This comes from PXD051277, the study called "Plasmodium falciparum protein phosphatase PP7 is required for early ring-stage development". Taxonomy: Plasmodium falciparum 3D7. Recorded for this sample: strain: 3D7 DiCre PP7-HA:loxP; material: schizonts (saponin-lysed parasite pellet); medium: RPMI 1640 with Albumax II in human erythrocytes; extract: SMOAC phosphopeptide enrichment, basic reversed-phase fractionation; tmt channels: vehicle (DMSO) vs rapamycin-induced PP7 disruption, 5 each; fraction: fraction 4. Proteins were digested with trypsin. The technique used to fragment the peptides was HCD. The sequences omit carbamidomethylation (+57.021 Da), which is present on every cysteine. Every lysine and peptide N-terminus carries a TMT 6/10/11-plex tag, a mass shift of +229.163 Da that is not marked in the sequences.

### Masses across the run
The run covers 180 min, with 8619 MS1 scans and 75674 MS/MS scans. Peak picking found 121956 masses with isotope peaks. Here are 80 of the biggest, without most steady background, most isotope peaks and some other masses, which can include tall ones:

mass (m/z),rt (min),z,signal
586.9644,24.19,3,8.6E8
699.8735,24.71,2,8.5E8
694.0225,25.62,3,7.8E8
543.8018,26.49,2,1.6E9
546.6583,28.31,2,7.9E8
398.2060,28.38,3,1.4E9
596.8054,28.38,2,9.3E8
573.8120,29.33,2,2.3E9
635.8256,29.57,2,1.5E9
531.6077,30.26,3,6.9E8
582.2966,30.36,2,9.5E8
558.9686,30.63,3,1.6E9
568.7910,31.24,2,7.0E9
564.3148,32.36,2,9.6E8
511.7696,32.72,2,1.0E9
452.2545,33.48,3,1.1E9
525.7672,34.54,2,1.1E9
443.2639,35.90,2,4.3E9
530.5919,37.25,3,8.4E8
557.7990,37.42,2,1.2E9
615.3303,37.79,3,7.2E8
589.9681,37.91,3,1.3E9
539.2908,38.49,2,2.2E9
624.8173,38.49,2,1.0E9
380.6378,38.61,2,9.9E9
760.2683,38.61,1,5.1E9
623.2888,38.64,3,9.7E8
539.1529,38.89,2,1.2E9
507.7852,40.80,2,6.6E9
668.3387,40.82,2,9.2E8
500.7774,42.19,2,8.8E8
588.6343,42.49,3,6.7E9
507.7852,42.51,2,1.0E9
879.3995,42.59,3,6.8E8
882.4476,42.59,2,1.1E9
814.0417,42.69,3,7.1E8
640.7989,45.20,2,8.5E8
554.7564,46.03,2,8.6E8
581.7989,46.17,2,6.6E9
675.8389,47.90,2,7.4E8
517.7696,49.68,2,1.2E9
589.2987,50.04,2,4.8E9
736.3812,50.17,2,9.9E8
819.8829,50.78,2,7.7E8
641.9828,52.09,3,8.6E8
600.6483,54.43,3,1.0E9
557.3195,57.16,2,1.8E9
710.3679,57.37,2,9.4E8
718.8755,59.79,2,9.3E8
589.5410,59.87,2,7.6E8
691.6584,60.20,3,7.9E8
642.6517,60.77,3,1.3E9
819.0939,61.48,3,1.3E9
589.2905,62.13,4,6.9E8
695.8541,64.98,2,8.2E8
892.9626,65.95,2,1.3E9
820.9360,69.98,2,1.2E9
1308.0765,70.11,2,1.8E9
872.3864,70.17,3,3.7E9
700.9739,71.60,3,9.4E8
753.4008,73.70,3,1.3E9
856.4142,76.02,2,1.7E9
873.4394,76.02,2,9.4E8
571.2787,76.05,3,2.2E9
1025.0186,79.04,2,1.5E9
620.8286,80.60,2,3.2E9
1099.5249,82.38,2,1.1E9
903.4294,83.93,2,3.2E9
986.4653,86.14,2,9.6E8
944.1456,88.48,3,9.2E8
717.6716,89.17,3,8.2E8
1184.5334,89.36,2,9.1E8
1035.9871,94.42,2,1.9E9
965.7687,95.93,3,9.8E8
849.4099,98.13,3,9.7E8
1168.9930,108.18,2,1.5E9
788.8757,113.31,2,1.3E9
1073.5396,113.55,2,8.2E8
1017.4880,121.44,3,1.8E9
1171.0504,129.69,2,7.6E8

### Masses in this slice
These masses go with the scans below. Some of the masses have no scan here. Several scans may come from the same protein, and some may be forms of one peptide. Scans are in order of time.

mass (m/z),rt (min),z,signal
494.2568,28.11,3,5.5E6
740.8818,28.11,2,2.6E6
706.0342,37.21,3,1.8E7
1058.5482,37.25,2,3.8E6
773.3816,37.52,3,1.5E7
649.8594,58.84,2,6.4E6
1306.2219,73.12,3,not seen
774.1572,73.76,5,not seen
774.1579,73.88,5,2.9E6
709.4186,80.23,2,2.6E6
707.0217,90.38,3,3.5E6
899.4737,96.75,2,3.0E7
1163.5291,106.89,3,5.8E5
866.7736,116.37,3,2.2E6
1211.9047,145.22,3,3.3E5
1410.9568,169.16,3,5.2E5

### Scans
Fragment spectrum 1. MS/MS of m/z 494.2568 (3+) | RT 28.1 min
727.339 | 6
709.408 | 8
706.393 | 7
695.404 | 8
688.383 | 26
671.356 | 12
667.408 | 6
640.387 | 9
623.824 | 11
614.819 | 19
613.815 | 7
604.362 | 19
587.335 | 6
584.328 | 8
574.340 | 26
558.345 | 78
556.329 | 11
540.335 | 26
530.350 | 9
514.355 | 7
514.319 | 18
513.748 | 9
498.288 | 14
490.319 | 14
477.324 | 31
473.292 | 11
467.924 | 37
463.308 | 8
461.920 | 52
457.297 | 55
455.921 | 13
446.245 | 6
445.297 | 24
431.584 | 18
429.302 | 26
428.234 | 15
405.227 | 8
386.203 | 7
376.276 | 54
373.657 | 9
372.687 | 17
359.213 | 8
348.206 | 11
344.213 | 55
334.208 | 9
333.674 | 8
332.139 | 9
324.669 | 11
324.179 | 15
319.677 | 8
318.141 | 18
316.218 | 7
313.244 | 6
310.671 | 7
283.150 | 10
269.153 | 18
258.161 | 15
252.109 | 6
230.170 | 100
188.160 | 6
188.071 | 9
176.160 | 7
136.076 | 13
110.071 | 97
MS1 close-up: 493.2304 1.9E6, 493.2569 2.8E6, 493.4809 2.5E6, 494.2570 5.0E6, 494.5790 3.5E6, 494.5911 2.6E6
Hits:
1. NITHNES[Phospho]K (99%)
Protein: SET domain protein, putative (PF3D7_0508100, Q8I422)
Identified fragments:
727.339 | 6 [?]
709.408 | 8 [?]
706.393 | 7 [?]
695.404 | 8 [b4]
688.383 | 26 [y4-H3PO4]
671.356 | 12 [?]
667.408 | 6 [a4]
640.387 | 9 [?]
623.824 | 11 [?]
614.819 | 19 [?]
613.815 | 7 [?]
604.362 | 19 [?]
587.335 | 6 [?]
584.328 | 8 [?]
574.340 | 26 [y3-H3PO4]
558.345 | 78 [b3]
556.329 | 11 [?]
540.335 | 26 [b3-H2O]
530.350 | 9 [a3]
514.355 | 7 [?]
514.319 | 18 [?]
513.748 | 9 [?]
498.288 | 14 [?]
490.319 | 14 [?]
477.324 | 31 [?]
473.292 | 11 [?]
467.924 | 37 [?]
463.308 | 8 [?]
461.920 | 52 [?]
457.297 | 55 [b2]
455.921 | 13 [?]
446.245 | 6 [?]
445.297 | 24 [y2-H3PO4]
431.584 | 18 [?]
429.302 | 26 [a2]
428.234 | 15 [?]
405.227 | 8 [b5 2+]
386.203 | 7 [?]
376.276 | 54 [y1]
373.657 | 9 [?]
372.687 | 17 [?]
359.213 | 8 [?]
348.206 | 11 [b4 2+]
344.213 | 55 [b1]
334.208 | 9 [?]
333.674 | 8 [?]
332.139 | 9 [?]
324.669 | 11 [?]
324.179 | 15 [?]
319.677 | 8 [?]
318.141 | 18 [?]
316.218 | 7 [a1]
313.244 | 6 [?]
310.671 | 7 [?]
283.150 | 10 [?]
269.153 | 18 [?]
258.161 | 15 [?]
252.109 | 6 [int. HN]
230.170 | 100 [cleaved tag]
188.160 | 6 [?]
188.071 | 9 [?]
176.160 | 7 [?]
136.076 | 13 [?]
110.071 | 97 [imm. H]

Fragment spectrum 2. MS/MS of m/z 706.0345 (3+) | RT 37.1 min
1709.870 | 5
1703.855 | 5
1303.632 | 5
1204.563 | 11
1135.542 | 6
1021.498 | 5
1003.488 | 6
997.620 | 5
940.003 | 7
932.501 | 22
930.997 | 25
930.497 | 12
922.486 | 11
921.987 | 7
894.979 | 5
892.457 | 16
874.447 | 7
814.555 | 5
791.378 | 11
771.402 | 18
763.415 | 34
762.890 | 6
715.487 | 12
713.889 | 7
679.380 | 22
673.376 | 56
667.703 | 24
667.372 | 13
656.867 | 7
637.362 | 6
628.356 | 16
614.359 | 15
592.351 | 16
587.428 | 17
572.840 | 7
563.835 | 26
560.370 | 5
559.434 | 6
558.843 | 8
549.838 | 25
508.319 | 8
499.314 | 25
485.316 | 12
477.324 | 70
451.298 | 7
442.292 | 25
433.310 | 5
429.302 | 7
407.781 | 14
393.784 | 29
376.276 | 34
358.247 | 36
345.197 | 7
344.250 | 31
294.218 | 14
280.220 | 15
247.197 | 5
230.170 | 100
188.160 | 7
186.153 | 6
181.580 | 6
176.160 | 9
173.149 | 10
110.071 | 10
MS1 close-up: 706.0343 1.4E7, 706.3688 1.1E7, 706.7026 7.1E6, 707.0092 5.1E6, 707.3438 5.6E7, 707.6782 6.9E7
Hits:
1. KQVS[Phospho]NEEGNDTK (99%)
Protein: Mon2/Sec7/BIG1-like dimerisation and cyclophilin-binding domain-containing protein (PF3D7_1452600, Q8IKV0)
Identified fragments:
1709.870 | 5 [?]
1703.855 | 5 [?]
1303.632 | 5 [y10-H3PO4]
1204.563 | 11 [y9-H3PO4]
1135.542 | 6 [y8]
1021.498 | 5 [y7]
1003.488 | 6 [y7-H2O]
997.620 | 5 [b5-H3PO4]
940.003 | 7 [?]
932.501 | 22 [?]
930.997 | 25 [?]
930.497 | 12 [?]
922.486 | 11 [?]
921.987 | 7 [?]
894.979 | 5 [?]
892.457 | 16 [y6]
874.447 | 7 [y6-H2O]
814.555 | 5 [b3]
791.378 | 11 [?]
771.402 | 18 [b10-H3PO4 2+]
763.415 | 34 [y5]
762.890 | 6 [?]
715.487 | 12 [b2]
713.889 | 7 [b9-H3PO4 2+]
679.380 | 22 [?]
673.376 | 56 [p-H3PO4 3+]
667.703 | 24 [?]
667.372 | 13 [?]
656.867 | 7 [b8-H3PO4 2+]
637.362 | 6 [?]
628.356 | 16 [b7-H3PO4 2+]
614.359 | 15 [?]
592.351 | 16 [y3]
587.428 | 17 [b1]
572.840 | 7 [?]
563.835 | 26 [b6-H3PO4 2+]
560.370 | 5 [?]
559.434 | 6 [a1]
558.843 | 8 [?]
549.838 | 25 [?]
508.319 | 8 [?]
499.314 | 25 [b5-H3PO4 2+]
485.316 | 12 [?]
477.324 | 70 [y2]
451.298 | 7 [?]
442.292 | 25 [b4-H3PO4 2+]
433.310 | 5 [?]
429.302 | 7 [?]
407.781 | 14 [b3 2+]
393.784 | 29 [?]
376.276 | 34 [y1]
358.247 | 36 [b2 2+]
345.197 | 7 [?]
344.250 | 31 [?]
294.218 | 14 [b1 2+]
280.220 | 15 [?]
247.197 | 5 [?]
230.170 | 100 [cleaved tag]
188.160 | 7 [?]
186.153 | 6 [?]
181.580 | 6 [?]
176.160 | 9 [?]
173.149 | 10 [?]
110.071 | 10 [?]

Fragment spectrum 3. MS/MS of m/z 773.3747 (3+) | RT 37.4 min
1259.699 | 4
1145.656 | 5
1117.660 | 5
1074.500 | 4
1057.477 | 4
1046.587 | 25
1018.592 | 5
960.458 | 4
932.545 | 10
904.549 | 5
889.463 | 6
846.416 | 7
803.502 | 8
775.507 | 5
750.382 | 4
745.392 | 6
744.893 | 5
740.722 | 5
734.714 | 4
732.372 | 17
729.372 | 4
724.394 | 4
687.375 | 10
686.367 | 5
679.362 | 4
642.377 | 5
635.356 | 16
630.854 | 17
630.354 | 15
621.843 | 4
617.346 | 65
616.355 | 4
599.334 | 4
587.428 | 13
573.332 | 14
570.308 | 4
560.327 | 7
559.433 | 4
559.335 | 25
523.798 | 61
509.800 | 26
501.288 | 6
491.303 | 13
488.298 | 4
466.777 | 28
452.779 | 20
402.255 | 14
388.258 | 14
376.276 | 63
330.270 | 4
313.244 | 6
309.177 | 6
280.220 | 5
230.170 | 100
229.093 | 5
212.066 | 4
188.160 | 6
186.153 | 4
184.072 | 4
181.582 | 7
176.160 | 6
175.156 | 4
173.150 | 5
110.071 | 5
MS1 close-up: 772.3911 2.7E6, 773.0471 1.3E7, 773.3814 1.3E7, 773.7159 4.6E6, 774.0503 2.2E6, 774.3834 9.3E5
Hits: no reliable match

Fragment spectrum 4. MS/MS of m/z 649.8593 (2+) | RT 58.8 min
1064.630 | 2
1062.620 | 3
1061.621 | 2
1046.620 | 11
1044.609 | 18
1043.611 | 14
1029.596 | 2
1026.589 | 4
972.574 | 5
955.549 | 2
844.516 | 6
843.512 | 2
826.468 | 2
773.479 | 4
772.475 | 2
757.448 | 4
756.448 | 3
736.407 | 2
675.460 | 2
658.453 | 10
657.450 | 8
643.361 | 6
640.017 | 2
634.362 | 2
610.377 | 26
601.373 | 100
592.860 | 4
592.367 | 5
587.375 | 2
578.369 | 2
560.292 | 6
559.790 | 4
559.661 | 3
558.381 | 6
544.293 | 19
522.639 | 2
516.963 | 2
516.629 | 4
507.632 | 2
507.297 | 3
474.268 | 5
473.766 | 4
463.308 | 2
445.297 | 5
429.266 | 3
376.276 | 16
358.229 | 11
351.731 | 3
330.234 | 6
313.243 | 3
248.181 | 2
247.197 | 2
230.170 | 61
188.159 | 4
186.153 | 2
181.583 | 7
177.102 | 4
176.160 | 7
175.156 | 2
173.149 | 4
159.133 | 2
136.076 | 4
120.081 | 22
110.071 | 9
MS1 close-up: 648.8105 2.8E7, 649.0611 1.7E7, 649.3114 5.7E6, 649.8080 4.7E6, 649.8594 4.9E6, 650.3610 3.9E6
Hits:
1. QADVLS[Phospho]K (99%)
Protein: SET domain protein, putative (PF3D7_0508100, Q8I422)
Identified fragments:
1064.630 | 2 [?]
1062.620 | 3 [?]
1061.621 | 2 [?]
1046.620 | 11 [?]
1044.609 | 18 [?]
1043.611 | 14 [?]
1029.596 | 2 [?]
1026.589 | 4 [?]
972.574 | 5 [?]
955.549 | 2 [?]
844.516 | 6 [?]
843.512 | 2 [y6-H3PO4]
826.468 | 2 [?]
773.479 | 4 [?]
772.475 | 2 [y5-H3PO4]
757.448 | 4 [?]
756.448 | 3 [b5]
736.407 | 2 [?]
675.460 | 2 [?]
658.453 | 10 [?]
657.450 | 8 [y4-H3PO4]
643.361 | 6 [b4]
640.017 | 2 [?]
634.362 | 2 [?]
610.377 | 26 [?]
601.373 | 100 [?]
592.860 | 4 [?]
592.367 | 5 [?]
587.375 | 2 [?]
578.369 | 2 [?]
560.292 | 6 [?]
559.790 | 4 [?]
559.661 | 3 [?]
558.381 | 6 [y3-H3PO4]
544.293 | 19 [b3]
522.639 | 2 [?]
516.963 | 2 [?]
516.629 | 4 [?]
507.632 | 2 [?]
507.297 | 3 [?]
474.268 | 5 [?]
473.766 | 4 [?]
463.308 | 2 [?]
445.297 | 5 [y2-H3PO4]
429.266 | 3 [b2]
376.276 | 16 [y1]
358.229 | 11 [b1]
351.731 | 3 [?]
330.234 | 6 [a1]
313.243 | 3 [?]
248.181 | 2 [?]
247.197 | 2 [?]
230.170 | 61 [cleaved tag]
188.159 | 4 [?]
186.153 | 2 [?]
181.583 | 7 [?]
177.102 | 4 [?]
176.160 | 7 [?]
175.156 | 2 [?]
173.149 | 4 [?]
159.133 | 2 [?]
136.076 | 4 [?]
120.081 | 22 [?]
110.071 | 9 [?]

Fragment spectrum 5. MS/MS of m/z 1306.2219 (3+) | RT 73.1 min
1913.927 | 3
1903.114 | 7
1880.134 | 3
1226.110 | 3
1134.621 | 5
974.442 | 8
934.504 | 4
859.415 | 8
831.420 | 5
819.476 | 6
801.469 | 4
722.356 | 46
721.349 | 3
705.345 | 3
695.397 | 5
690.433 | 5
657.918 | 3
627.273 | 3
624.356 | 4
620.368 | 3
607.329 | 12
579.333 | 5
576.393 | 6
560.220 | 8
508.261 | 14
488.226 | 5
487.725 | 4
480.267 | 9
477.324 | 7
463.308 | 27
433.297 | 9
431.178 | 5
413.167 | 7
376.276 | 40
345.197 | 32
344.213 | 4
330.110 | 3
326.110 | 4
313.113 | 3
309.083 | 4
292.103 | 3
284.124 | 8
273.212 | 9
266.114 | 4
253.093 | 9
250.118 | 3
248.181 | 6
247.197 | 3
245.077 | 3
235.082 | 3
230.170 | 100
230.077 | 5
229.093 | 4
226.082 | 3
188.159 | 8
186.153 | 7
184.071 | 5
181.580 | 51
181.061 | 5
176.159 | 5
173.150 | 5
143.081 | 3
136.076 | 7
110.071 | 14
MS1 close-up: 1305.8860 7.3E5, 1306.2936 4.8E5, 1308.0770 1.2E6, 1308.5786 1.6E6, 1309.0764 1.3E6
Hits:
1. DYVDHDSNNNNNDNM[Oxidation]NS[Phospho]TNYNSLDENISK via the M+2 peak (30%)
2. DYVDHDS[Phospho]NNNNNDNM[Oxidation]NSTNYNSLDENISK via the M+2 peak (20%)
3. DYVDHDSNNNNNDNM[Oxidation]NST[Phospho]NYNSLDENISK via the M+2 peak (20%)
4. DYVDHDSNNNNNDNM[Oxidation]NSTNY[Phospho]NSLDENISK via the M+2 peak (10%)
5. anything else (20%)
The doubt is over which residue is modified.
Protein: Mon2/Sec7/BIG1-like dimerisation and cyclophilin-binding domain-containing protein (PF3D7_1452600, Q8IKV0)
Identified fragments (top candidate):
1913.927 | 3 [?]
1903.114 | 7 [?]
1880.134 | 3 [?]
1226.110 | 3 [?]
1134.621 | 5 [y8]
974.442 | 8 [b6]
934.504 | 4 [y6]
859.415 | 8 [b5]
831.420 | 5 [a5]
819.476 | 6 [y5]
801.469 | 4 [y5-H2O]
722.356 | 46 [b4]
721.349 | 3 [?]
705.345 | 3 [?]
695.397 | 5 [?]
690.433 | 5 [y4]
657.918 | 3 [?]
627.273 | 3 [?]
624.356 | 4 [?]
620.368 | 3 [?]
607.329 | 12 [b3]
579.333 | 5 [a3]
576.393 | 6 [y3]
560.220 | 8 [?]
508.261 | 14 [b2]
488.226 | 5 [b6 2+ isotope]
487.725 | 4 [b6 2+]
480.267 | 9 [a2]
477.324 | 7 [?]
463.308 | 27 [y2]
433.297 | 9 [?]
431.178 | 5 [?]
413.167 | 7 [?]
376.276 | 40 [y1]
345.197 | 32 [b1]
344.213 | 4 [?]
330.110 | 3 [?]
326.110 | 4 [?]
313.113 | 3 [?]
309.083 | 4 [?]
292.103 | 3 [?]
284.124 | 8 [?]
273.212 | 9 [?]
266.114 | 4 [?]
253.093 | 9 [int. DH]
250.118 | 3 [?]
248.181 | 6 [?]
247.197 | 3 [?]
245.077 | 3 [int. DE]
235.082 | 3 [?]
230.170 | 100 [cleaved tag]
230.077 | 5 [int. ND]
229.093 | 4 [int. NN]
226.082 | 3 [?]
188.159 | 8 [?]
186.153 | 7 [?]
184.071 | 5 [?]
181.580 | 51 [?]
181.061 | 5 [?]
176.159 | 5 [?]
173.150 | 5 [?]
143.081 | 3 [?]
136.076 | 7 [imm. Y]
110.071 | 14 [imm. H]

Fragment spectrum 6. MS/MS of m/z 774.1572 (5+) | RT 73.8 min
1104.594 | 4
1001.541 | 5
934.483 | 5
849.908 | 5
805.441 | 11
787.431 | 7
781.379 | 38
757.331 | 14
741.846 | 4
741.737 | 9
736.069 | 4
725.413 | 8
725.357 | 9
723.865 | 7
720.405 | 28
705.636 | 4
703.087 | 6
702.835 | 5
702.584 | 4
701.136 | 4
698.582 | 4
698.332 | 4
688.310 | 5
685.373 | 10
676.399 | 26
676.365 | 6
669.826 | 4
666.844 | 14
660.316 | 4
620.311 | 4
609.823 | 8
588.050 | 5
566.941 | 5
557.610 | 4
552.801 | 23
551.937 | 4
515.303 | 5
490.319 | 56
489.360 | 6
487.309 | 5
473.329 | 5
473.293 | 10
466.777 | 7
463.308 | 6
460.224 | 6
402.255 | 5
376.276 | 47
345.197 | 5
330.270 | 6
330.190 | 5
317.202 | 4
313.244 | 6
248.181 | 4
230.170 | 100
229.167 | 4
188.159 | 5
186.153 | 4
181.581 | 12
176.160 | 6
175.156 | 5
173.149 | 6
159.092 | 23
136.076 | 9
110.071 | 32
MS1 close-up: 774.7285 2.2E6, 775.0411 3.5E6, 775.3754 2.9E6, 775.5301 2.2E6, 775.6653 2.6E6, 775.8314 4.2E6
Hits:
1. SKEEGDNNNDHYKEEES[Phospho]CEEWNK (65%)
2. SKEEGDNNNDHY[Phospho]KEEESCEEWNK (30%)
The doubt is over which residue is modified.
Protein: Mon2/Sec7/BIG1-like dimerisation and cyclophilin-binding domain-containing protein (PF3D7_1452600, Q8IKV0)
Identified fragments (top candidate):
1104.594 | 4 [b6]
1001.541 | 5 [?]
934.483 | 5 [y5]
849.908 | 5 [b11 2+]
805.441 | 11 [y4]
787.431 | 7 [y4-H2O]
781.379 | 38 [b10 2+]
757.331 | 14 [?]
741.846 | 4 [?]
741.737 | 9 [?]
736.069 | 4 [?]
725.413 | 8 [?]
725.357 | 9 [?]
723.865 | 7 [b9 2+]
720.405 | 28 [?]
705.636 | 4 [?]
703.087 | 6 [?]
702.835 | 5 [?]
702.584 | 4 [?]
701.136 | 4 [?]
698.582 | 4 [?]
698.332 | 4 [?]
688.310 | 5 [?]
685.373 | 10 [?]
676.399 | 26 [y3]
676.365 | 6 [?]
669.826 | 4 [?]
666.844 | 14 [b8 2+]
660.316 | 4 [?]
620.311 | 4 [?]
609.823 | 8 [b7 2+]
588.050 | 5 [?]
566.941 | 5 [b11 3+]
557.610 | 4 [?]
552.801 | 23 [b6 2+]
551.937 | 4 [?]
515.303 | 5 [?]
490.319 | 56 [y2]
489.360 | 6 [?]
487.309 | 5 [int. KE]
473.329 | 5 [?]
473.293 | 10 [y2-NH3]
466.777 | 7 [b4 2+]
463.308 | 6 [?]
460.224 | 6 [?]
402.255 | 5 [b3 2+]
376.276 | 47 [y1]
345.197 | 5 [?]
330.270 | 6 [?]
330.190 | 5 [y3-NH3 2+]
317.202 | 4 [b1]
313.244 | 6 [?]
248.181 | 4 [?]
230.170 | 100 [cleaved tag]
229.167 | 4 [?]
188.159 | 5 [?]
186.153 | 4 [?]
181.581 | 12 [?]
176.160 | 6 [?]
175.156 | 5 [?]
173.149 | 6 [?]
159.092 | 23 [imm. W]
136.076 | 9 [imm. Y]
110.071 | 32 [imm. H]

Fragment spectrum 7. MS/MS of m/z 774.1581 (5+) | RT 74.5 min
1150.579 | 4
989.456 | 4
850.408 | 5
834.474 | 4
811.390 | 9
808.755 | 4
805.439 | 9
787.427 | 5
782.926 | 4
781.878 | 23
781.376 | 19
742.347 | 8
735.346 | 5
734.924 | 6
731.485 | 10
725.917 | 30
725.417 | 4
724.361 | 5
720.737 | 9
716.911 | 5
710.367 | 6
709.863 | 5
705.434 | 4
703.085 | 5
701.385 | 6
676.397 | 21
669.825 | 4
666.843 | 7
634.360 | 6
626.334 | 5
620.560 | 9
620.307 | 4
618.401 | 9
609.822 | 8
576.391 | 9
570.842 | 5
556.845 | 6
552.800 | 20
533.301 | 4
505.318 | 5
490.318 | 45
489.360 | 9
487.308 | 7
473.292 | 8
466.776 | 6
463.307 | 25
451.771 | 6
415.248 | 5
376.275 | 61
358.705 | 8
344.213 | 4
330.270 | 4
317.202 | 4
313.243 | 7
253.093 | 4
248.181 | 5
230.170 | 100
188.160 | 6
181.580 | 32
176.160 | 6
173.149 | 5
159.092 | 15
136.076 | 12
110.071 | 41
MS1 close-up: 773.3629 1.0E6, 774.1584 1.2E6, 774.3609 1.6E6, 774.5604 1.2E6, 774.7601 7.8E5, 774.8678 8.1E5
Hits:
1. SKEEGDNNNDHYKEEES[Phospho]CEEWNK (60%)
2. SKEEGDNNNDHY[Phospho]KEEESCEEWNK (30%)
The doubt is over which residue is modified.
Protein: Mon2/Sec7/BIG1-like dimerisation and cyclophilin-binding domain-containing protein (PF3D7_1452600, Q8IKV0)
Identified fragments (top candidate):
1150.579 | 4 [?]
989.456 | 4 [?]
850.408 | 5 [?]
834.474 | 4 [?]
811.390 | 9 [?]
808.755 | 4 [?]
805.439 | 9 [y4]
787.427 | 5 [y4-H2O]
782.926 | 4 [?]
781.878 | 23 [b10 2+ isotope]
781.376 | 19 [b10 2+]
742.347 | 8 [?]
735.346 | 5 [?]
734.924 | 6 [?]
731.485 | 10 [?]
725.917 | 30 [?]
725.417 | 4 [?]
724.361 | 5 [?]
720.737 | 9 [?]
716.911 | 5 [?]
710.367 | 6 [?]
709.863 | 5 [?]
705.434 | 4 [?]
703.085 | 5 [?]
701.385 | 6 [?]
676.397 | 21 [y3]
669.825 | 4 [?]
666.843 | 7 [b8 2+]
634.360 | 6 [?]
626.334 | 5 [?]
620.560 | 9 [?]
620.307 | 4 [?]
618.401 | 9 [?]
609.822 | 8 [b7 2+]
576.391 | 9 [?]
570.842 | 5 [?]
556.845 | 6 [?]
552.800 | 20 [b6 2+]
533.301 | 4 [?]
505.318 | 5 [?]
490.318 | 45 [y2]
489.360 | 9 [?]
487.308 | 7 [?]
473.292 | 8 [y2-NH3]
466.776 | 6 [b4 2+]
463.307 | 25 [?]
451.771 | 6 [?]
415.248 | 5 [?]
376.275 | 61 [y1]
358.705 | 8 [?]
344.213 | 4 [?]
330.270 | 4 [?]
317.202 | 4 [b1]
313.243 | 7 [?]
253.093 | 4 [?]
248.181 | 5 [?]
230.170 | 100 [cleaved tag]
188.160 | 6 [?]
181.580 | 32 [?]
176.160 | 6 [?]
173.149 | 5 [?]
159.092 | 15 [imm. W]
136.076 | 12 [imm. Y]
110.071 | 41 [imm. H]

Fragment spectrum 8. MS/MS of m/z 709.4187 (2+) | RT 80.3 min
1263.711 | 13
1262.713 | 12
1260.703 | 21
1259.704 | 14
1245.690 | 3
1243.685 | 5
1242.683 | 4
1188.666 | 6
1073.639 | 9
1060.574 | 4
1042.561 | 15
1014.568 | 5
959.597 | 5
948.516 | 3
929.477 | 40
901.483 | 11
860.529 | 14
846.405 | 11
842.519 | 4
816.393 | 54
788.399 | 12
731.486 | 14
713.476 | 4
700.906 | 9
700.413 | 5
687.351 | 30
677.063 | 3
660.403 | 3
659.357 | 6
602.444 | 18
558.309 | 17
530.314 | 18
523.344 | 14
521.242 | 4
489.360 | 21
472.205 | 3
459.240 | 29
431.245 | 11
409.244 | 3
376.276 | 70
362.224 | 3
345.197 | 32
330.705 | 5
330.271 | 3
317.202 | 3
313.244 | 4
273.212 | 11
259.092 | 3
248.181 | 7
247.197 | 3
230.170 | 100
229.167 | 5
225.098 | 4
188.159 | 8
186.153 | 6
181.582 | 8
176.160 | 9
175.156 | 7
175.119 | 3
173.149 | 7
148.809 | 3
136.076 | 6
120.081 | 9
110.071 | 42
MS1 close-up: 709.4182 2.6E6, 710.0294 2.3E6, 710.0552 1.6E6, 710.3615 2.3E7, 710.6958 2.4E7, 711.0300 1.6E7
Hits:
1. DNVEELIK (99%)
Protein: Calmodulin (PF3D7_1246400, Q8I4W8)
Identified fragments:
1263.711 | 13 [?]
1262.713 | 12 [?]
1260.703 | 21 [?]
1259.704 | 14 [?]
1245.690 | 3 [?]
1243.685 | 5 [?]
1242.683 | 4 [?]
1188.666 | 6 [?]
1073.639 | 9 [y7]
1060.574 | 4 [?]
1042.561 | 15 [b7]
1014.568 | 5 [a7]
959.597 | 5 [y6]
948.516 | 3 [?]
929.477 | 40 [b6]
901.483 | 11 [a6]
860.529 | 14 [y5]
846.405 | 11 [?]
842.519 | 4 [y5-H2O]
816.393 | 54 [b5]
788.399 | 12 [a5]
731.486 | 14 [y4]
713.476 | 4 [y4-H2O]
700.906 | 9 [p-NH3 2+]
700.413 | 5 [p-H2O 2+]
687.351 | 30 [b4]
677.063 | 3 [?]
660.403 | 3 [?]
659.357 | 6 [a4]
602.444 | 18 [y3]
558.309 | 17 [b3]
530.314 | 18 [a3]
523.344 | 14 [?]
521.242 | 4 [?]
489.360 | 21 [y2]
472.205 | 3 [int. NVEE]
459.240 | 29 [b2]
431.245 | 11 [a2]
409.244 | 3 [?]
376.276 | 70 [y1]
362.224 | 3 [?]
345.197 | 32 [b1]
330.705 | 5 [?]
330.271 | 3 [?]
317.202 | 3 [a1]
313.244 | 4 [?]
273.212 | 11 [?]
259.092 | 3 [int. EE]
248.181 | 7 [?]
247.197 | 3 [?]
230.170 | 100 [cleaved tag]
229.167 | 5 [?]
225.098 | 4 [?]
188.159 | 8 [?]
186.153 | 6 [?]
181.582 | 8 [?]
176.160 | 9 [?]
175.156 | 7 [?]
175.119 | 3 [?]
173.149 | 7 [?]
148.809 | 3 [?]
136.076 | 6 [?]
120.081 | 9 [?]
110.071 | 42 [?]

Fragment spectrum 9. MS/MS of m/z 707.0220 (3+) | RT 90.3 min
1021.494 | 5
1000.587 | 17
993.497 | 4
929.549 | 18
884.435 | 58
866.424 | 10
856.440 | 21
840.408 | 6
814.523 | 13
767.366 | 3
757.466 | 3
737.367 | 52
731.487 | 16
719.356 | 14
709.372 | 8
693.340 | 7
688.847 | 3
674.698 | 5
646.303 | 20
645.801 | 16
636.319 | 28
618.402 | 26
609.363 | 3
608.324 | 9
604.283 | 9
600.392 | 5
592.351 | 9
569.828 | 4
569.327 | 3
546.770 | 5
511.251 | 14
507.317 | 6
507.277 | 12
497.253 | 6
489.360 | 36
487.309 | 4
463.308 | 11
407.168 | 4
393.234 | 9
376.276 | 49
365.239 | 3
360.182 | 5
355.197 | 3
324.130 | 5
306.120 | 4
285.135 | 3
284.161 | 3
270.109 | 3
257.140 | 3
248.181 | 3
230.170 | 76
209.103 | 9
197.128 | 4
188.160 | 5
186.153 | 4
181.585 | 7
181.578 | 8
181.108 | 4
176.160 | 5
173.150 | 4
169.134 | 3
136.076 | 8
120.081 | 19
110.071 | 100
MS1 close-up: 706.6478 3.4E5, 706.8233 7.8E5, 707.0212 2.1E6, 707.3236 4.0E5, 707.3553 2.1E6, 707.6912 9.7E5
Hits:
1. YNETFHADT[Phospho]LELK (99%)
Protein: Mon2/Sec7/BIG1-like dimerisation and cyclophilin-binding domain-containing protein (PF3D7_1452600, Q8IKV0)
Identified fragments:
1021.494 | 5 [b6]
1000.587 | 17 [y7-H3PO4]
993.497 | 4 [a6]
929.549 | 18 [y6-H3PO4]
884.435 | 58 [b5]
866.424 | 10 [b5-H2O]
856.440 | 21 [a5]
840.408 | 6 [?]
814.523 | 13 [y5-H3PO4]
767.366 | 3 [?]
757.466 | 3 [?]
737.367 | 52 [b4]
731.487 | 16 [y4]
719.356 | 14 [b4-H2O]
709.372 | 8 [a4]
693.340 | 7 [?]
688.847 | 3 [?]
674.698 | 5 [?]
646.303 | 20 [b9-H3PO4 2+ isotope]
645.801 | 16 [b9-H3PO4 2+]
636.319 | 28 [b3]
618.402 | 26 [y3]
609.363 | 3 [?]
608.324 | 9 [a3]
604.283 | 9 [b8 2+]
600.392 | 5 [y3-H2O]
592.351 | 9 [?]
569.828 | 4 [y8-H3PO4 2+ isotope]
569.327 | 3 [y8-H3PO4 2+]
546.770 | 5 [b7 2+]
511.251 | 14 [b6 2+]
507.317 | 6 [?]
507.277 | 12 [b2]
497.253 | 6 [?]
489.360 | 36 [y2]
487.309 | 4 [?]
463.308 | 11 [?]
407.168 | 4 [?]
393.234 | 9 [b1]
376.276 | 49 [y1]
365.239 | 3 [a1]
360.182 | 5 [?]
355.197 | 3 [?]
324.130 | 5 [int. HAD]
306.120 | 4 [?]
285.135 | 3 [int. FH]
284.161 | 3 [?]
270.109 | 3 [?]
257.140 | 3 [int. FH-CO]
248.181 | 3 [?]
230.170 | 76 [cleaved tag]
209.103 | 9 [int. HA]
197.128 | 4 [?]
188.160 | 5 [?]
186.153 | 4 [?]
181.585 | 7 [?]
181.578 | 8 [?]
181.108 | 4 [int. HA-CO]
176.160 | 5 [?]
173.150 | 4 [?]
169.134 | 3 [?]
136.076 | 8 [imm. Y]
120.081 | 19 [imm. F]
110.071 | 100 [imm. H]

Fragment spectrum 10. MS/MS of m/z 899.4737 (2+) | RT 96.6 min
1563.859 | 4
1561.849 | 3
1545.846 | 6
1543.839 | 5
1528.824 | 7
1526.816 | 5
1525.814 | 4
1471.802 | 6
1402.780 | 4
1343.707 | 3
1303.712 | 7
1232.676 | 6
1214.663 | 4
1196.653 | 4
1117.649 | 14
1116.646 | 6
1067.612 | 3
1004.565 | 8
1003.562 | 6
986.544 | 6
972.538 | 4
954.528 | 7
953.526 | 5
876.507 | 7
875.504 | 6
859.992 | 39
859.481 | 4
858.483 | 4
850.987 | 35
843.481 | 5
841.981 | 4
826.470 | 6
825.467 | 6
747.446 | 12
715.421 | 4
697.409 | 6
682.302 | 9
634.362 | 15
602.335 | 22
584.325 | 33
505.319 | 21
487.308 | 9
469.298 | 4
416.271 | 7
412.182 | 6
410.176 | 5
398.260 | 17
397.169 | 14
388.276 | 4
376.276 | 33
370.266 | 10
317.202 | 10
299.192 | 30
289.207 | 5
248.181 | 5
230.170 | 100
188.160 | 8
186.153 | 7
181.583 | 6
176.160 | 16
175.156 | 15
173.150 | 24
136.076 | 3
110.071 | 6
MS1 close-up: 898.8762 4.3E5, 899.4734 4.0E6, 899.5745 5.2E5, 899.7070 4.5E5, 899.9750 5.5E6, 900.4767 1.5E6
Hits:
1. S[Phospho]VADIQQLEEK (99%)
Protein: Calmodulin (PF3D7_1246400, Q8I4W8)
Identified fragments:
1563.859 | 4 [?]
1561.849 | 3 [?]
1545.846 | 6 [?]
1543.839 | 5 [?]
1528.824 | 7 [?]
1526.816 | 5 [?]
1525.814 | 4 [?]
1471.802 | 6 [?]
1402.780 | 4 [?]
1343.707 | 3 [?]
1303.712 | 7 [?]
1232.676 | 6 [?]
1214.663 | 4 [?]
1196.653 | 4 [?]
1117.649 | 14 [?]
1116.646 | 6 [y7]
1067.612 | 3 [?]
1004.565 | 8 [?]
1003.562 | 6 [y6]
986.544 | 6 [y6-NH3]
972.538 | 4 [?]
954.528 | 7 [?]
953.526 | 5 [b7-H3PO4]
876.507 | 7 [y5 isotope]
875.504 | 6 [y5]
859.992 | 39 [?]
859.481 | 4 [y5-NH3 isotope]
858.483 | 4 [y5-NH3]
850.987 | 35 [?]
843.481 | 5 [?]
841.981 | 4 [?]
826.470 | 6 [b6-H3PO4 isotope]
825.467 | 6 [b6-H3PO4]
747.446 | 12 [y4]
715.421 | 4 [?]
697.409 | 6 [b5-H3PO4]
682.302 | 9 [b4]
634.362 | 15 [y3]
602.335 | 22 [?]
584.325 | 33 [b4-H3PO4]
505.319 | 21 [y2]
487.308 | 9 [y2-H2O]
469.298 | 4 [b3-H3PO4]
416.271 | 7 [?]
412.182 | 6 [?]
410.176 | 5 [?]
398.260 | 17 [b2-H3PO4]
397.169 | 14 [b1]
388.276 | 4 [?]
376.276 | 33 [y1]
370.266 | 10 [?]
317.202 | 10 [?]
299.192 | 30 [?]
289.207 | 5 [?]
248.181 | 5 [?]
230.170 | 100 [cleaved tag]
188.160 | 8 [?]
186.153 | 7 [?]
181.583 | 6 [?]
176.160 | 16 [?]
175.156 | 15 [?]
173.150 | 24 [?]
136.076 | 3 [?]
110.071 | 6 [?]

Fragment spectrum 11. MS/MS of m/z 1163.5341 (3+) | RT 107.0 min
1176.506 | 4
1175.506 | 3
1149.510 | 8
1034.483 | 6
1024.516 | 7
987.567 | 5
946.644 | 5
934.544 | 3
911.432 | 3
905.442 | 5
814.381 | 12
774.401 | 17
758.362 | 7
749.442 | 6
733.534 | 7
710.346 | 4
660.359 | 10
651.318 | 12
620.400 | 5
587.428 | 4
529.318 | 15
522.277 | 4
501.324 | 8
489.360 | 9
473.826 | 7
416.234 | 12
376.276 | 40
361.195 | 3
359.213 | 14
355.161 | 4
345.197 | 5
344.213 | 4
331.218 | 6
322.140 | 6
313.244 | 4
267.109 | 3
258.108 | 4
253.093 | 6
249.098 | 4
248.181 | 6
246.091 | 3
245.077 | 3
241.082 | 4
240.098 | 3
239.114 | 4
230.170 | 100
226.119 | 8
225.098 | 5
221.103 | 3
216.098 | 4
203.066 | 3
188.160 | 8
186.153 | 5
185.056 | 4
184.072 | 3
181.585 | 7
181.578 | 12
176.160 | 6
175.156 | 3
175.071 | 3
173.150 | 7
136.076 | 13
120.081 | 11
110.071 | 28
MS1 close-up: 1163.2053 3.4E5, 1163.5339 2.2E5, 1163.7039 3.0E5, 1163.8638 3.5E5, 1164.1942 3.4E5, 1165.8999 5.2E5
Hits:
1. EGLMNMEDS[Phospho]SNVNLS[Phospho]EGTEDNVKK via the M+1 peak (15%)
2. EGLMNMEDSS[Phospho]NVNLS[Phospho]EGTEDNVKK via the M+1 peak (15%)
3. EGLMNMEDS[Phospho]S[Phospho]NVNLSEGTEDNVKK via the M+1 peak (10%)
4. EGLMNMEDSSNVNLS[Phospho]EGT[Phospho]EDNVKK via the M+1 peak (10%)
5. anything else (50%)
The doubt is over which residue is modified.
Protein: Mon2/Sec7/BIG1-like dimerisation and cyclophilin-binding domain-containing protein (PF3D7_1452600, Q8IKV0), if the peptide is right
Identified fragments (top candidate):
1176.506 | 4 [?]
1175.506 | 3 [?]
1149.510 | 8 [b8]
1034.483 | 6 [b7]
1024.516 | 7 [?]
987.567 | 5 [?]
946.644 | 5 [y4]
934.544 | 3 [?]
911.432 | 3 [?]
905.442 | 5 [b6]
814.381 | 12 [?]
774.401 | 17 [b5]
758.362 | 7 [?]
749.442 | 6 [?]
733.534 | 7 [y2]
710.346 | 4 [?]
660.359 | 10 [b4]
651.318 | 12 [?]
620.400 | 5 [?]
587.428 | 4 [?]
529.318 | 15 [b3]
522.277 | 4 [?]
501.324 | 8 [a3]
489.360 | 9 [?]
473.826 | 7 [y4 2+]
416.234 | 12 [b2]
376.276 | 40 [y1]
361.195 | 3 [?]
359.213 | 14 [b1]
355.161 | 4 [?]
345.197 | 5 [?]
344.213 | 4 [?]
331.218 | 6 [a1]
322.140 | 6 [?]
313.244 | 4 [?]
267.109 | 3 [?]
258.108 | 4 [?]
253.093 | 6 [?]
249.098 | 4 [?]
248.181 | 6 [?]
246.091 | 3 [?]
245.077 | 3 [?]
241.082 | 4 [?]
240.098 | 3 [?]
239.114 | 4 [?]
230.170 | 100 [cleaved tag]
226.119 | 8 [?]
225.098 | 5 [?]
221.103 | 3 [?]
216.098 | 4 [?]
203.066 | 3 [?]
188.160 | 8 [?]
186.153 | 5 [?]
185.056 | 4 [?]
184.072 | 3 [?]
181.585 | 7 [?]
181.578 | 12 [?]
176.160 | 6 [?]
175.156 | 3 [?]
175.071 | 3 [?]
173.150 | 7 [?]
136.076 | 13 [?]
120.081 | 11 [?]
110.071 | 28 [?]

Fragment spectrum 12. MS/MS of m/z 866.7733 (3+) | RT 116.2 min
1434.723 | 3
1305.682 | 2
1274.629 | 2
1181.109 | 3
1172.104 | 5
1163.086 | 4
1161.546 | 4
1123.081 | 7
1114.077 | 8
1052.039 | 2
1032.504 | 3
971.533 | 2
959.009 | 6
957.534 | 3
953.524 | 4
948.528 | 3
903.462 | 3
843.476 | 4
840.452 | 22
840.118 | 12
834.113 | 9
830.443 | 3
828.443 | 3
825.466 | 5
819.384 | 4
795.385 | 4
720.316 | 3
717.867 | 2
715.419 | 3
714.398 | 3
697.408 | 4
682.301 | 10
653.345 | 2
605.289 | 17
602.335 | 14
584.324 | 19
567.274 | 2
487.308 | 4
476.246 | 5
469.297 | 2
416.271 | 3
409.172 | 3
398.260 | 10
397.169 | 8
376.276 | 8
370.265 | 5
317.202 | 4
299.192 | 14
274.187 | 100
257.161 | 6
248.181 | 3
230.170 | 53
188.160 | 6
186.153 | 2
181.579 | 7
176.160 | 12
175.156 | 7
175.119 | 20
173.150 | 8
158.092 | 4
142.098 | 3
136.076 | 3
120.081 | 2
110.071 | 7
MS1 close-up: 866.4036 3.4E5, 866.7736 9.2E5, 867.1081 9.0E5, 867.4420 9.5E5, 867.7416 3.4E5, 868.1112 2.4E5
Compared with scan 10, this peptide measures about 800.37 Da heavier. Shared peaks include that scan's b1 and b4. Shifted by that mass: that scan's y2 to 1305.682 (y9 here), y3 to 1434.723 (y10 here).
Hits:
1. S[Phospho]VADIQQLEEKVDESDVR (99%)
Protein: Calmodulin (PF3D7_1246400, Q8I4W8)
Identified fragments:
1434.723 | 3 [y10]
1305.682 | 2 [y9]
1274.629 | 2 [?]
1181.109 | 3 [?]
1172.104 | 5 [?]
1163.086 | 4 [?]
1161.546 | 4 [?]
1123.081 | 7 [?]
1114.077 | 8 [b16-H3PO4 2+]
1052.039 | 2 [y16 2+]
1032.504 | 3 [?]
971.533 | 2 [?]
959.009 | 6 [y14 2+]
957.534 | 3 [?]
953.524 | 4 [b7-H3PO4]
948.528 | 3 [b13-H3PO4 2+]
903.462 | 3 [?]
843.476 | 4 [?]
840.452 | 22 [?]
840.118 | 12 [?]
834.113 | 9 [p-H3PO4 3+]
830.443 | 3 [?]
828.443 | 3 [?]
825.466 | 5 [b6-H3PO4]
819.384 | 4 [y7]
795.385 | 4 [b5]
720.316 | 3 [y6]
717.867 | 2 [y10 2+]
715.419 | 3 [int. EEKV]
714.398 | 3 [?]
697.408 | 4 [b5-H3PO4]
682.301 | 10 [b4]
653.345 | 2 [y9 2+]
605.289 | 17 [y5]
602.335 | 14 [?]
584.324 | 19 [b4-H3PO4]
567.274 | 2 [b3]
487.308 | 4 [int. EK]
476.246 | 5 [y4]
469.297 | 2 [b3-H3PO4]
416.271 | 3 [?]
409.172 | 3 [?]
398.260 | 10 [b2-H3PO4]
397.169 | 8 [b1]
376.276 | 8 [?]
370.265 | 5 [?]
317.202 | 4 [?]
299.192 | 14 [?]
274.187 | 100 [y2]
257.161 | 6 [y2-NH3]
248.181 | 3 [?]
230.170 | 53 [cleaved tag]
188.160 | 6 [?]
186.153 | 2 [?]
181.579 | 7 [?]
176.160 | 12 [?]
175.156 | 7 [?]
175.119 | 20 [y1]
173.150 | 8 [?]
158.092 | 4 [y1-NH3]
142.098 | 3 [?]
136.076 | 3 [?]
120.081 | 2 [?]
110.071 | 7 [?]

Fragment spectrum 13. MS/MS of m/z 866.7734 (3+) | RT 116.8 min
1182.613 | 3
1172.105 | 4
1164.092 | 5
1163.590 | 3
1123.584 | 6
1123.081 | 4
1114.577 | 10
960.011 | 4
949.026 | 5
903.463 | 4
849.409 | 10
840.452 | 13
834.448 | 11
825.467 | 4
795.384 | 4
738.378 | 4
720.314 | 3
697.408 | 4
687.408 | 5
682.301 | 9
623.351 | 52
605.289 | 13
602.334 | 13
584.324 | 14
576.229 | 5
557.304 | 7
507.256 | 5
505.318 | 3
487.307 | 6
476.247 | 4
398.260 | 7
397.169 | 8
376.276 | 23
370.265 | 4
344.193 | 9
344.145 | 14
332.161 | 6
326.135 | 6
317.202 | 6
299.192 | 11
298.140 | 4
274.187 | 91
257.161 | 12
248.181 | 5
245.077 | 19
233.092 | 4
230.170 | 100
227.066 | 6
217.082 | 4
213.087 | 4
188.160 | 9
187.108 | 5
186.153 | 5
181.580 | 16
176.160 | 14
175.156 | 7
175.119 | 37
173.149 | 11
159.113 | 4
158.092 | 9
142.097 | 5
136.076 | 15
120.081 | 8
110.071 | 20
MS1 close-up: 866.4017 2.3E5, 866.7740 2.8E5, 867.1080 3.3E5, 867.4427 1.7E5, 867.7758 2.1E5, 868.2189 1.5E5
The same precursor as scan 12. The peaks in common include scan 12's b1, b4, b5, y1, y2, y4, y5 and y6.
Hits:
1. S[Phospho]VADIQQLEEKVDESDVR (99%)
Protein: Calmodulin (PF3D7_1246400, Q8I4W8)
Identified fragments:
1182.613 | 3 [?]
1172.105 | 4 [?]
1164.092 | 5 [?]
1163.590 | 3 [?]
1123.584 | 6 [?]
1123.081 | 4 [?]
1114.577 | 10 [?]
960.011 | 4 [?]
949.026 | 5 [?]
903.463 | 4 [?]
849.409 | 10 [?]
840.452 | 13 [?]
834.448 | 11 [?]
825.467 | 4 [b6-H3PO4]
795.384 | 4 [b5]
738.378 | 4 [?]
720.314 | 3 [y6]
697.408 | 4 [b5-H3PO4]
687.408 | 5 [?]
682.301 | 9 [b4]
623.351 | 52 [?]
605.289 | 13 [y5]
602.334 | 13 [?]
584.324 | 14 [b4-H3PO4]
576.229 | 5 [?]
557.304 | 7 [?]
507.256 | 5 [?]
505.318 | 3 [?]
487.307 | 6 [?]
476.247 | 4 [y4]
398.260 | 7 [b2-H3PO4]
397.169 | 8 [b1]
376.276 | 23 [?]
370.265 | 4 [?]
344.193 | 9 [?]
344.145 | 14 [int. VDE]
332.161 | 6 [?]
326.135 | 6 [int. VDE-H2O]
317.202 | 6 [?]
299.192 | 11 [?]
298.140 | 4 [?]
274.187 | 91 [y2]
257.161 | 12 [y2-NH3]
248.181 | 5 [?]
245.077 | 19 [?]
233.092 | 4 [?]
230.170 | 100 [cleaved tag]
227.066 | 6 [?]
217.082 | 4 [?]
213.087 | 4 [?]
188.160 | 9 [?]
187.108 | 5 [?]
186.153 | 5 [?]
181.580 | 16 [?]
176.160 | 14 [?]
175.156 | 7 [?]
175.119 | 37 [y1]
173.149 | 11 [?]
159.113 | 4 [?]
158.092 | 9 [y1-NH3]
142.097 | 5 [?]
136.076 | 15 [?]
120.081 | 8 [?]
110.071 | 20 [?]

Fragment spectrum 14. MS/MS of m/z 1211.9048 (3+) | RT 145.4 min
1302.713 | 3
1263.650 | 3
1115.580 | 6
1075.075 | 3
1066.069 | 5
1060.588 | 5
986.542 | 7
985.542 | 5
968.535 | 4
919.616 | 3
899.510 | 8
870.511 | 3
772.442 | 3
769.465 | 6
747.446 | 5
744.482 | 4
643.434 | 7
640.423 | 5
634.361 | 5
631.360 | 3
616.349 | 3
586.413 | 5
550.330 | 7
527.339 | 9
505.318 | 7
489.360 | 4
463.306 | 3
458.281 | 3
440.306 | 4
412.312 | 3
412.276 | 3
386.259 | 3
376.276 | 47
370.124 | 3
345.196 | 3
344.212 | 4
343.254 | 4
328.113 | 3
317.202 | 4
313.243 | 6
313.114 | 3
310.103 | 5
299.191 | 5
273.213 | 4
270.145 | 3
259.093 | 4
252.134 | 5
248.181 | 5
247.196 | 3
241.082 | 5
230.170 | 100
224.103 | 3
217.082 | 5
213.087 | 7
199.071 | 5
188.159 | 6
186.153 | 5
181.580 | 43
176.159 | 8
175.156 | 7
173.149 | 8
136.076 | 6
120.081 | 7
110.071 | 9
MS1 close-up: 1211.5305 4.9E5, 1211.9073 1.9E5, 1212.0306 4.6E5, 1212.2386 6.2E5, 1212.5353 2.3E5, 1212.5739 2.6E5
Hits:
1. PLSIEESFENSEESEES[Phospho]VADIQQLEEK (35%)
2. PLSIEESFENSEES[Phospho]EESVADIQQLEEK (30%)
3. PLSIEESFENS[Phospho]EESEESVADIQQLEEK (25%)
4. anything else (10%)
The doubt is over which residue is modified.
Protein: Calmodulin (PF3D7_1246400, Q8I4W8)
Identified fragments (top candidate):
1302.713 | 3 [y9]
1263.650 | 3 [?]
1115.580 | 6 [?]
1075.075 | 3 [?]
1066.069 | 5 [?]
1060.588 | 5 [?]
986.542 | 7 [y6-NH3]
985.542 | 5 [b7]
968.535 | 4 [?]
919.616 | 3 [?]
899.510 | 8 [?]
870.511 | 3 [?]
772.442 | 3 [?]
769.465 | 6 [b5]
747.446 | 5 [y4]
744.482 | 4 [?]
643.434 | 7 [?]
640.423 | 5 [b4]
634.361 | 5 [y3]
631.360 | 3 [?]
616.349 | 3 [y3-H2O]
586.413 | 5 [?]
550.330 | 7 [?]
527.339 | 9 [b3]
505.318 | 7 [y2]
489.360 | 4 [?]
463.306 | 3 [?]
458.281 | 3 [?]
440.306 | 4 [b2]
412.312 | 3 [a2]
412.276 | 3 [?]
386.259 | 3 [?]
376.276 | 47 [y1]
370.124 | 3 [?]
345.196 | 3 [?]
344.212 | 4 [?]
343.254 | 4 [?]
328.113 | 3 [?]
317.202 | 4 [?]
313.243 | 6 [?]
313.114 | 3 [?]
310.103 | 5 [?]
299.191 | 5 [?]
273.213 | 4 [?]
270.145 | 3 [?]
259.093 | 4 [?]
252.134 | 5 [?]
248.181 | 5 [?]
247.196 | 3 [?]
241.082 | 5 [?]
230.170 | 100 [cleaved tag]
224.103 | 3 [?]
217.082 | 5 [?]
213.087 | 7 [?]
199.071 | 5 [?]
188.159 | 6 [?]
186.153 | 5 [?]
181.580 | 43 [?]
176.159 | 8 [?]
175.156 | 7 [?]
173.149 | 8 [?]
136.076 | 6 [?]
120.081 | 7 [imm. F]
110.071 | 9 [?]

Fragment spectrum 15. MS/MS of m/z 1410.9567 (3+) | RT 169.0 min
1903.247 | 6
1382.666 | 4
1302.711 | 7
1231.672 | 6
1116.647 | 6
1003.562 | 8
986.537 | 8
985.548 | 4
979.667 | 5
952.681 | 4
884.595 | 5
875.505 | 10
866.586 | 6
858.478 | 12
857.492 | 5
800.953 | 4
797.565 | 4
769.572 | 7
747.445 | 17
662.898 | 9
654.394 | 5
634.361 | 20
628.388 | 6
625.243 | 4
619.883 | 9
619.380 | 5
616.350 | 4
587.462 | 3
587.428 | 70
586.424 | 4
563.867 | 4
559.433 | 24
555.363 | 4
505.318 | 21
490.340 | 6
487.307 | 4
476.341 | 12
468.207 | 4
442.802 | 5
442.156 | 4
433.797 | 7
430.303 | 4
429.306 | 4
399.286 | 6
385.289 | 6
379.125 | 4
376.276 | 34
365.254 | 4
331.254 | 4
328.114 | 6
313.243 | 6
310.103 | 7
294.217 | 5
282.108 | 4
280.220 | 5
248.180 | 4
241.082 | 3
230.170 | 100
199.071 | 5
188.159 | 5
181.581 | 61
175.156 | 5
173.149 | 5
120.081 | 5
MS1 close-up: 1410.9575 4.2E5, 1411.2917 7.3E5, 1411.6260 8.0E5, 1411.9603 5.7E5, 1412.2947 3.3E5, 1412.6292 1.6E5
Against scan 10, the neutral mass is about 2432.92 Da heavier. Shared peaks include scan 10's y1, y2, y3, y4, y5, y6 and y7.
Hits:
1. KPLSIEES[Phospho]FENS[Phospho]EES[Phospho]EES[Phospho]VADIQQLEEK (75%)
2. KPLS[Phospho]IEESFENS[Phospho]EES[Phospho]EES[Phospho]VADIQQLEEK (20%)
The doubt is over which residue is modified.
Protein: Calmodulin (PF3D7_1246400, Q8I4W8)
Identified fragments (top candidate):
1903.247 | 6 [?]
1382.666 | 4 [?]
1302.711 | 7 [y9]
1231.672 | 6 [y8]
1116.647 | 6 [y7]
1003.562 | 8 [y6]
986.537 | 8 [y6-NH3]
985.548 | 4 [y6-H2O]
979.667 | 5 [b5-H2O]
952.681 | 4 [?]
884.595 | 5 [b4]
875.505 | 10 [y5]
866.586 | 6 [b4-H2O]
858.478 | 12 [y5-NH3]
857.492 | 5 [y5-H2O]
800.953 | 4 [b10-H3PO4 2+]
797.565 | 4 [b3]
769.572 | 7 [a3]
747.445 | 17 [y4]
662.898 | 9 [b8-H3PO4 2+]
654.394 | 5 [?]
634.361 | 20 [y3]
628.388 | 6 [b7 2+]
625.243 | 4 [?]
619.883 | 9 [?]
619.380 | 5 [b7-H2O 2+]
616.350 | 4 [y3-H2O]
587.462 | 3 [?]
587.428 | 70 [b1]
586.424 | 4 [?]
563.867 | 4 [b6 2+]
559.433 | 24 [a1]
555.363 | 4 [?]
505.318 | 21 [y2]
490.340 | 6 [b5-H2O 2+]
487.307 | 4 [y2-H2O]
476.341 | 12 [?]
468.207 | 4 [?]
442.802 | 5 [b4 2+]
442.156 | 4 [?]
433.797 | 7 [b4-H2O 2+]
430.303 | 4 [?]
429.306 | 4 [?]
399.286 | 6 [b3 2+]
385.289 | 6 [?]
379.125 | 4 [?]
376.276 | 34 [y1]
365.254 | 4 [?]
331.254 | 4 [?]
328.114 | 6 [?]
313.243 | 6 [?]
310.103 | 7 [?]
294.217 | 5 [b1 2+]
282.108 | 4 [?]
280.220 | 5 [?]
248.180 | 4 [?]
241.082 | 3 [?]
230.170 | 100 [cleaved tag]
199.071 | 5 [?]
188.159 | 5 [?]
181.581 | 61 [?]
175.156 | 5 [?]
173.149 | 5 [?]
120.081 | 5 [imm. F]

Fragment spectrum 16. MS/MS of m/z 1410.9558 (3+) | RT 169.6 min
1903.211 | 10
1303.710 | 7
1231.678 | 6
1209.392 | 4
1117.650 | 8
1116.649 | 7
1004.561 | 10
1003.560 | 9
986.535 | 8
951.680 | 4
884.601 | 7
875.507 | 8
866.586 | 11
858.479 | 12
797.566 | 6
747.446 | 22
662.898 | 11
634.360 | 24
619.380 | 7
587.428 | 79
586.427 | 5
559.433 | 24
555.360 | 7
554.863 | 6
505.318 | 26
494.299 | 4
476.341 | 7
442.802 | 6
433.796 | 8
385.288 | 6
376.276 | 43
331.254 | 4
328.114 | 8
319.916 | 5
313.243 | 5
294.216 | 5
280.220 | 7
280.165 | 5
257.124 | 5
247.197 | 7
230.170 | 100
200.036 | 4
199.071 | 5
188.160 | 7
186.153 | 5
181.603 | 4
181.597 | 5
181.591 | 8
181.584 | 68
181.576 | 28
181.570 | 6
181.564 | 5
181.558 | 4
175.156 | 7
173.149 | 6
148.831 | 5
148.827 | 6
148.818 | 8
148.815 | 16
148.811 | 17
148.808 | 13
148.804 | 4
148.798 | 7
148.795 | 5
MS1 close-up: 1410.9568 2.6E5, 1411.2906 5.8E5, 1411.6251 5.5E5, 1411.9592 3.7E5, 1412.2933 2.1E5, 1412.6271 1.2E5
Against scan 10, this peptide measures about 2432.91 Da heavier. The peaks in common include that scan's y1, y2, y3, y4, y5, y6 and y7.
Hits:
1. KPLS[Phospho]IEESFENS[Phospho]EES[Phospho]EES[Phospho]VADIQQLEEK (65%)
2. KPLS[Phospho]IEES[Phospho]FENS[Phospho]EES[Phospho]EESVADIQQLEEK (5%)
3. KPLS[Phospho]IEES[Phospho]FENS[Phospho]EESEES[Phospho]VADIQQLEEK (5%)
4. anything else (25%)
The doubt is over which residue is modified.
Protein: Calmodulin (PF3D7_1246400, Q8I4W8), if the peptide is right
Identified fragments (top candidate):
1903.211 | 10 [?]
1303.710 | 7 [?]
1231.678 | 6 [y8]
1209.392 | 4 [?]
1117.650 | 8 [y7 isotope]
1116.649 | 7 [y7]
1004.561 | 10 [y6 isotope]
1003.560 | 9 [y6]
986.535 | 8 [y6-NH3]
951.680 | 4 [?]
884.601 | 7 [?]
875.507 | 8 [y5]
866.586 | 11 [b4-H3PO4]
858.479 | 12 [y5-NH3]
797.566 | 6 [b3]
747.446 | 22 [y4]
662.898 | 11 [b8-H3PO4 2+]
634.360 | 24 [y3]
619.380 | 7 [b7-H3PO4 2+]
587.428 | 79 [b1]
586.427 | 5 [?]
559.433 | 24 [a1]
555.360 | 7 [b6-H3PO4 2+ isotope]
554.863 | 6 [b6-H3PO4 2+]
505.318 | 26 [y2]
494.299 | 4 [?]
476.341 | 7 [?]
442.802 | 6 [?]
433.796 | 8 [b4-H3PO4 2+]
385.288 | 6 [?]
376.276 | 43 [y1]
331.254 | 4 [?]
328.114 | 8 [?]
319.916 | 5 [?]
313.243 | 5 [?]
294.216 | 5 [b1 2+]
280.220 | 7 [?]
280.165 | 5 [?]
257.124 | 5 [int. QQ]
247.197 | 7 [?]
230.170 | 100 [cleaved tag]
200.036 | 4 [?]
199.071 | 5 [?]
188.160 | 7 [?]
186.153 | 5 [?]
181.603 | 4 [?]
181.597 | 5 [?]
181.591 | 8 [?]
181.584 | 68 [?]
181.576 | 28 [?]
181.570 | 6 [?]
181.564 | 5 [?]
181.558 | 4 [?]
175.156 | 7 [?]
173.149 | 6 [?]
148.831 | 5 [?]
148.827 | 6 [?]
148.818 | 8 [?]
148.815 | 16 [?]
148.811 | 17 [?]
148.808 | 13 [?]
148.804 | 4 [?]
148.798 | 7 [?]
148.795 | 5 [?]

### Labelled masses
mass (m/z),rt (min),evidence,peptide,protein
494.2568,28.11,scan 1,NITHNES[Phospho]K,"SET domain protein, putative (Q8I422)"
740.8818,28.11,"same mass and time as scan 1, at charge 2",NITHNES[Phospho]K,"SET domain protein, putative (Q8I422)"
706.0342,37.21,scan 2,KQVS[Phospho]NEEGNDTK,Mon2/Sec7/BIG1-like dimerisation and cyclophilin-binding domain-containing protein (Q8IKV0)
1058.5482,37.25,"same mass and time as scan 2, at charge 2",KQVS[Phospho]NEEGNDTK,Mon2/Sec7/BIG1-like dimerisation and cyclophilin-binding domain-containing protein (Q8IKV0)
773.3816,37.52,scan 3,unassigned,-
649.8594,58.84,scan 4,QADVLS[Phospho]K,"SET domain protein, putative (Q8I422)"
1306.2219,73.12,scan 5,DYVDHDSNNNNNDNM[Oxidation]NS[Phospho]TNYNSLDENISK via the M+2 peak (site uncertain),Mon2/Sec7/BIG1-like dimerisation and cyclophilin-binding domain-containing protein (Q8IKV0)
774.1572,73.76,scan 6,SKEEGDNNNDHYKEEES[Phospho]CEEWNK (site uncertain),Mon2/Sec7/BIG1-like dimerisation and cyclophilin-binding domain-containing protein (Q8IKV0)
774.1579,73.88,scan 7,SKEEGDNNNDHYKEEES[Phospho]CEEWNK (site uncertain),Mon2/Sec7/BIG1-like dimerisation and cyclophilin-binding domain-containing protein (Q8IKV0)
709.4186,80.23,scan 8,DNVEELIK,Calmodulin (Q8I4W8)
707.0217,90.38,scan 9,YNETFHADT[Phospho]LELK,Mon2/Sec7/BIG1-like dimerisation and cyclophilin-binding domain-containing protein (Q8IKV0)
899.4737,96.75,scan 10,S[Phospho]VADIQQLEEK,Calmodulin (Q8I4W8)
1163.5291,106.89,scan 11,EGLMNMEDS[Phospho]SNVNLS[Phospho]EGTEDNVKK via the M+1 peak (only a guess),"Mon2/Sec7/BIG1-like dimerisation and cyclophilin-binding domain-containing protein (Q8IKV0), if the peptide is right"
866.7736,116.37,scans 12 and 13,S[Phospho]VADIQQLEEKVDESDVR,Calmodulin (Q8I4W8)
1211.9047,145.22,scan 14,PLSIEESFENSEESEES[Phospho]VADIQQLEEK (site uncertain),Calmodulin (Q8I4W8)
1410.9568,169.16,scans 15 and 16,KPLSIEES[Phospho]FENS[Phospho]EES[Phospho]EES[Phospho]VADIQQLEEK (site uncertain),Calmodulin (Q8I4W8)

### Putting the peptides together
- Scans 1 and 4: 2 peptides of SET domain protein, putative (PF3D7_0508100, Q8I422). These scans cover residues 534-540 and 1105-1112 of its 1674 residues.
- Scans 2, 5, 6, 7 and 9: 4 peptides of Mon2/Sec7/BIG1-like dimerisation and cyclophilin-binding domain-containing protein (PF3D7_1452600, Q8IKV0). These scans cover residues 369-391, 578-590, 756-767 and 2416-2444 of its 3347 residues. Scan 11 may belong here too.
- Scans 8, 10, 12, 13, 14 and 15: 5 peptides of Calmodulin (PF3D7_1246400, Q8I4W8). These scans cover residues 44-78 and 139-146 of its 204 residues. Scan 16 may belong here too.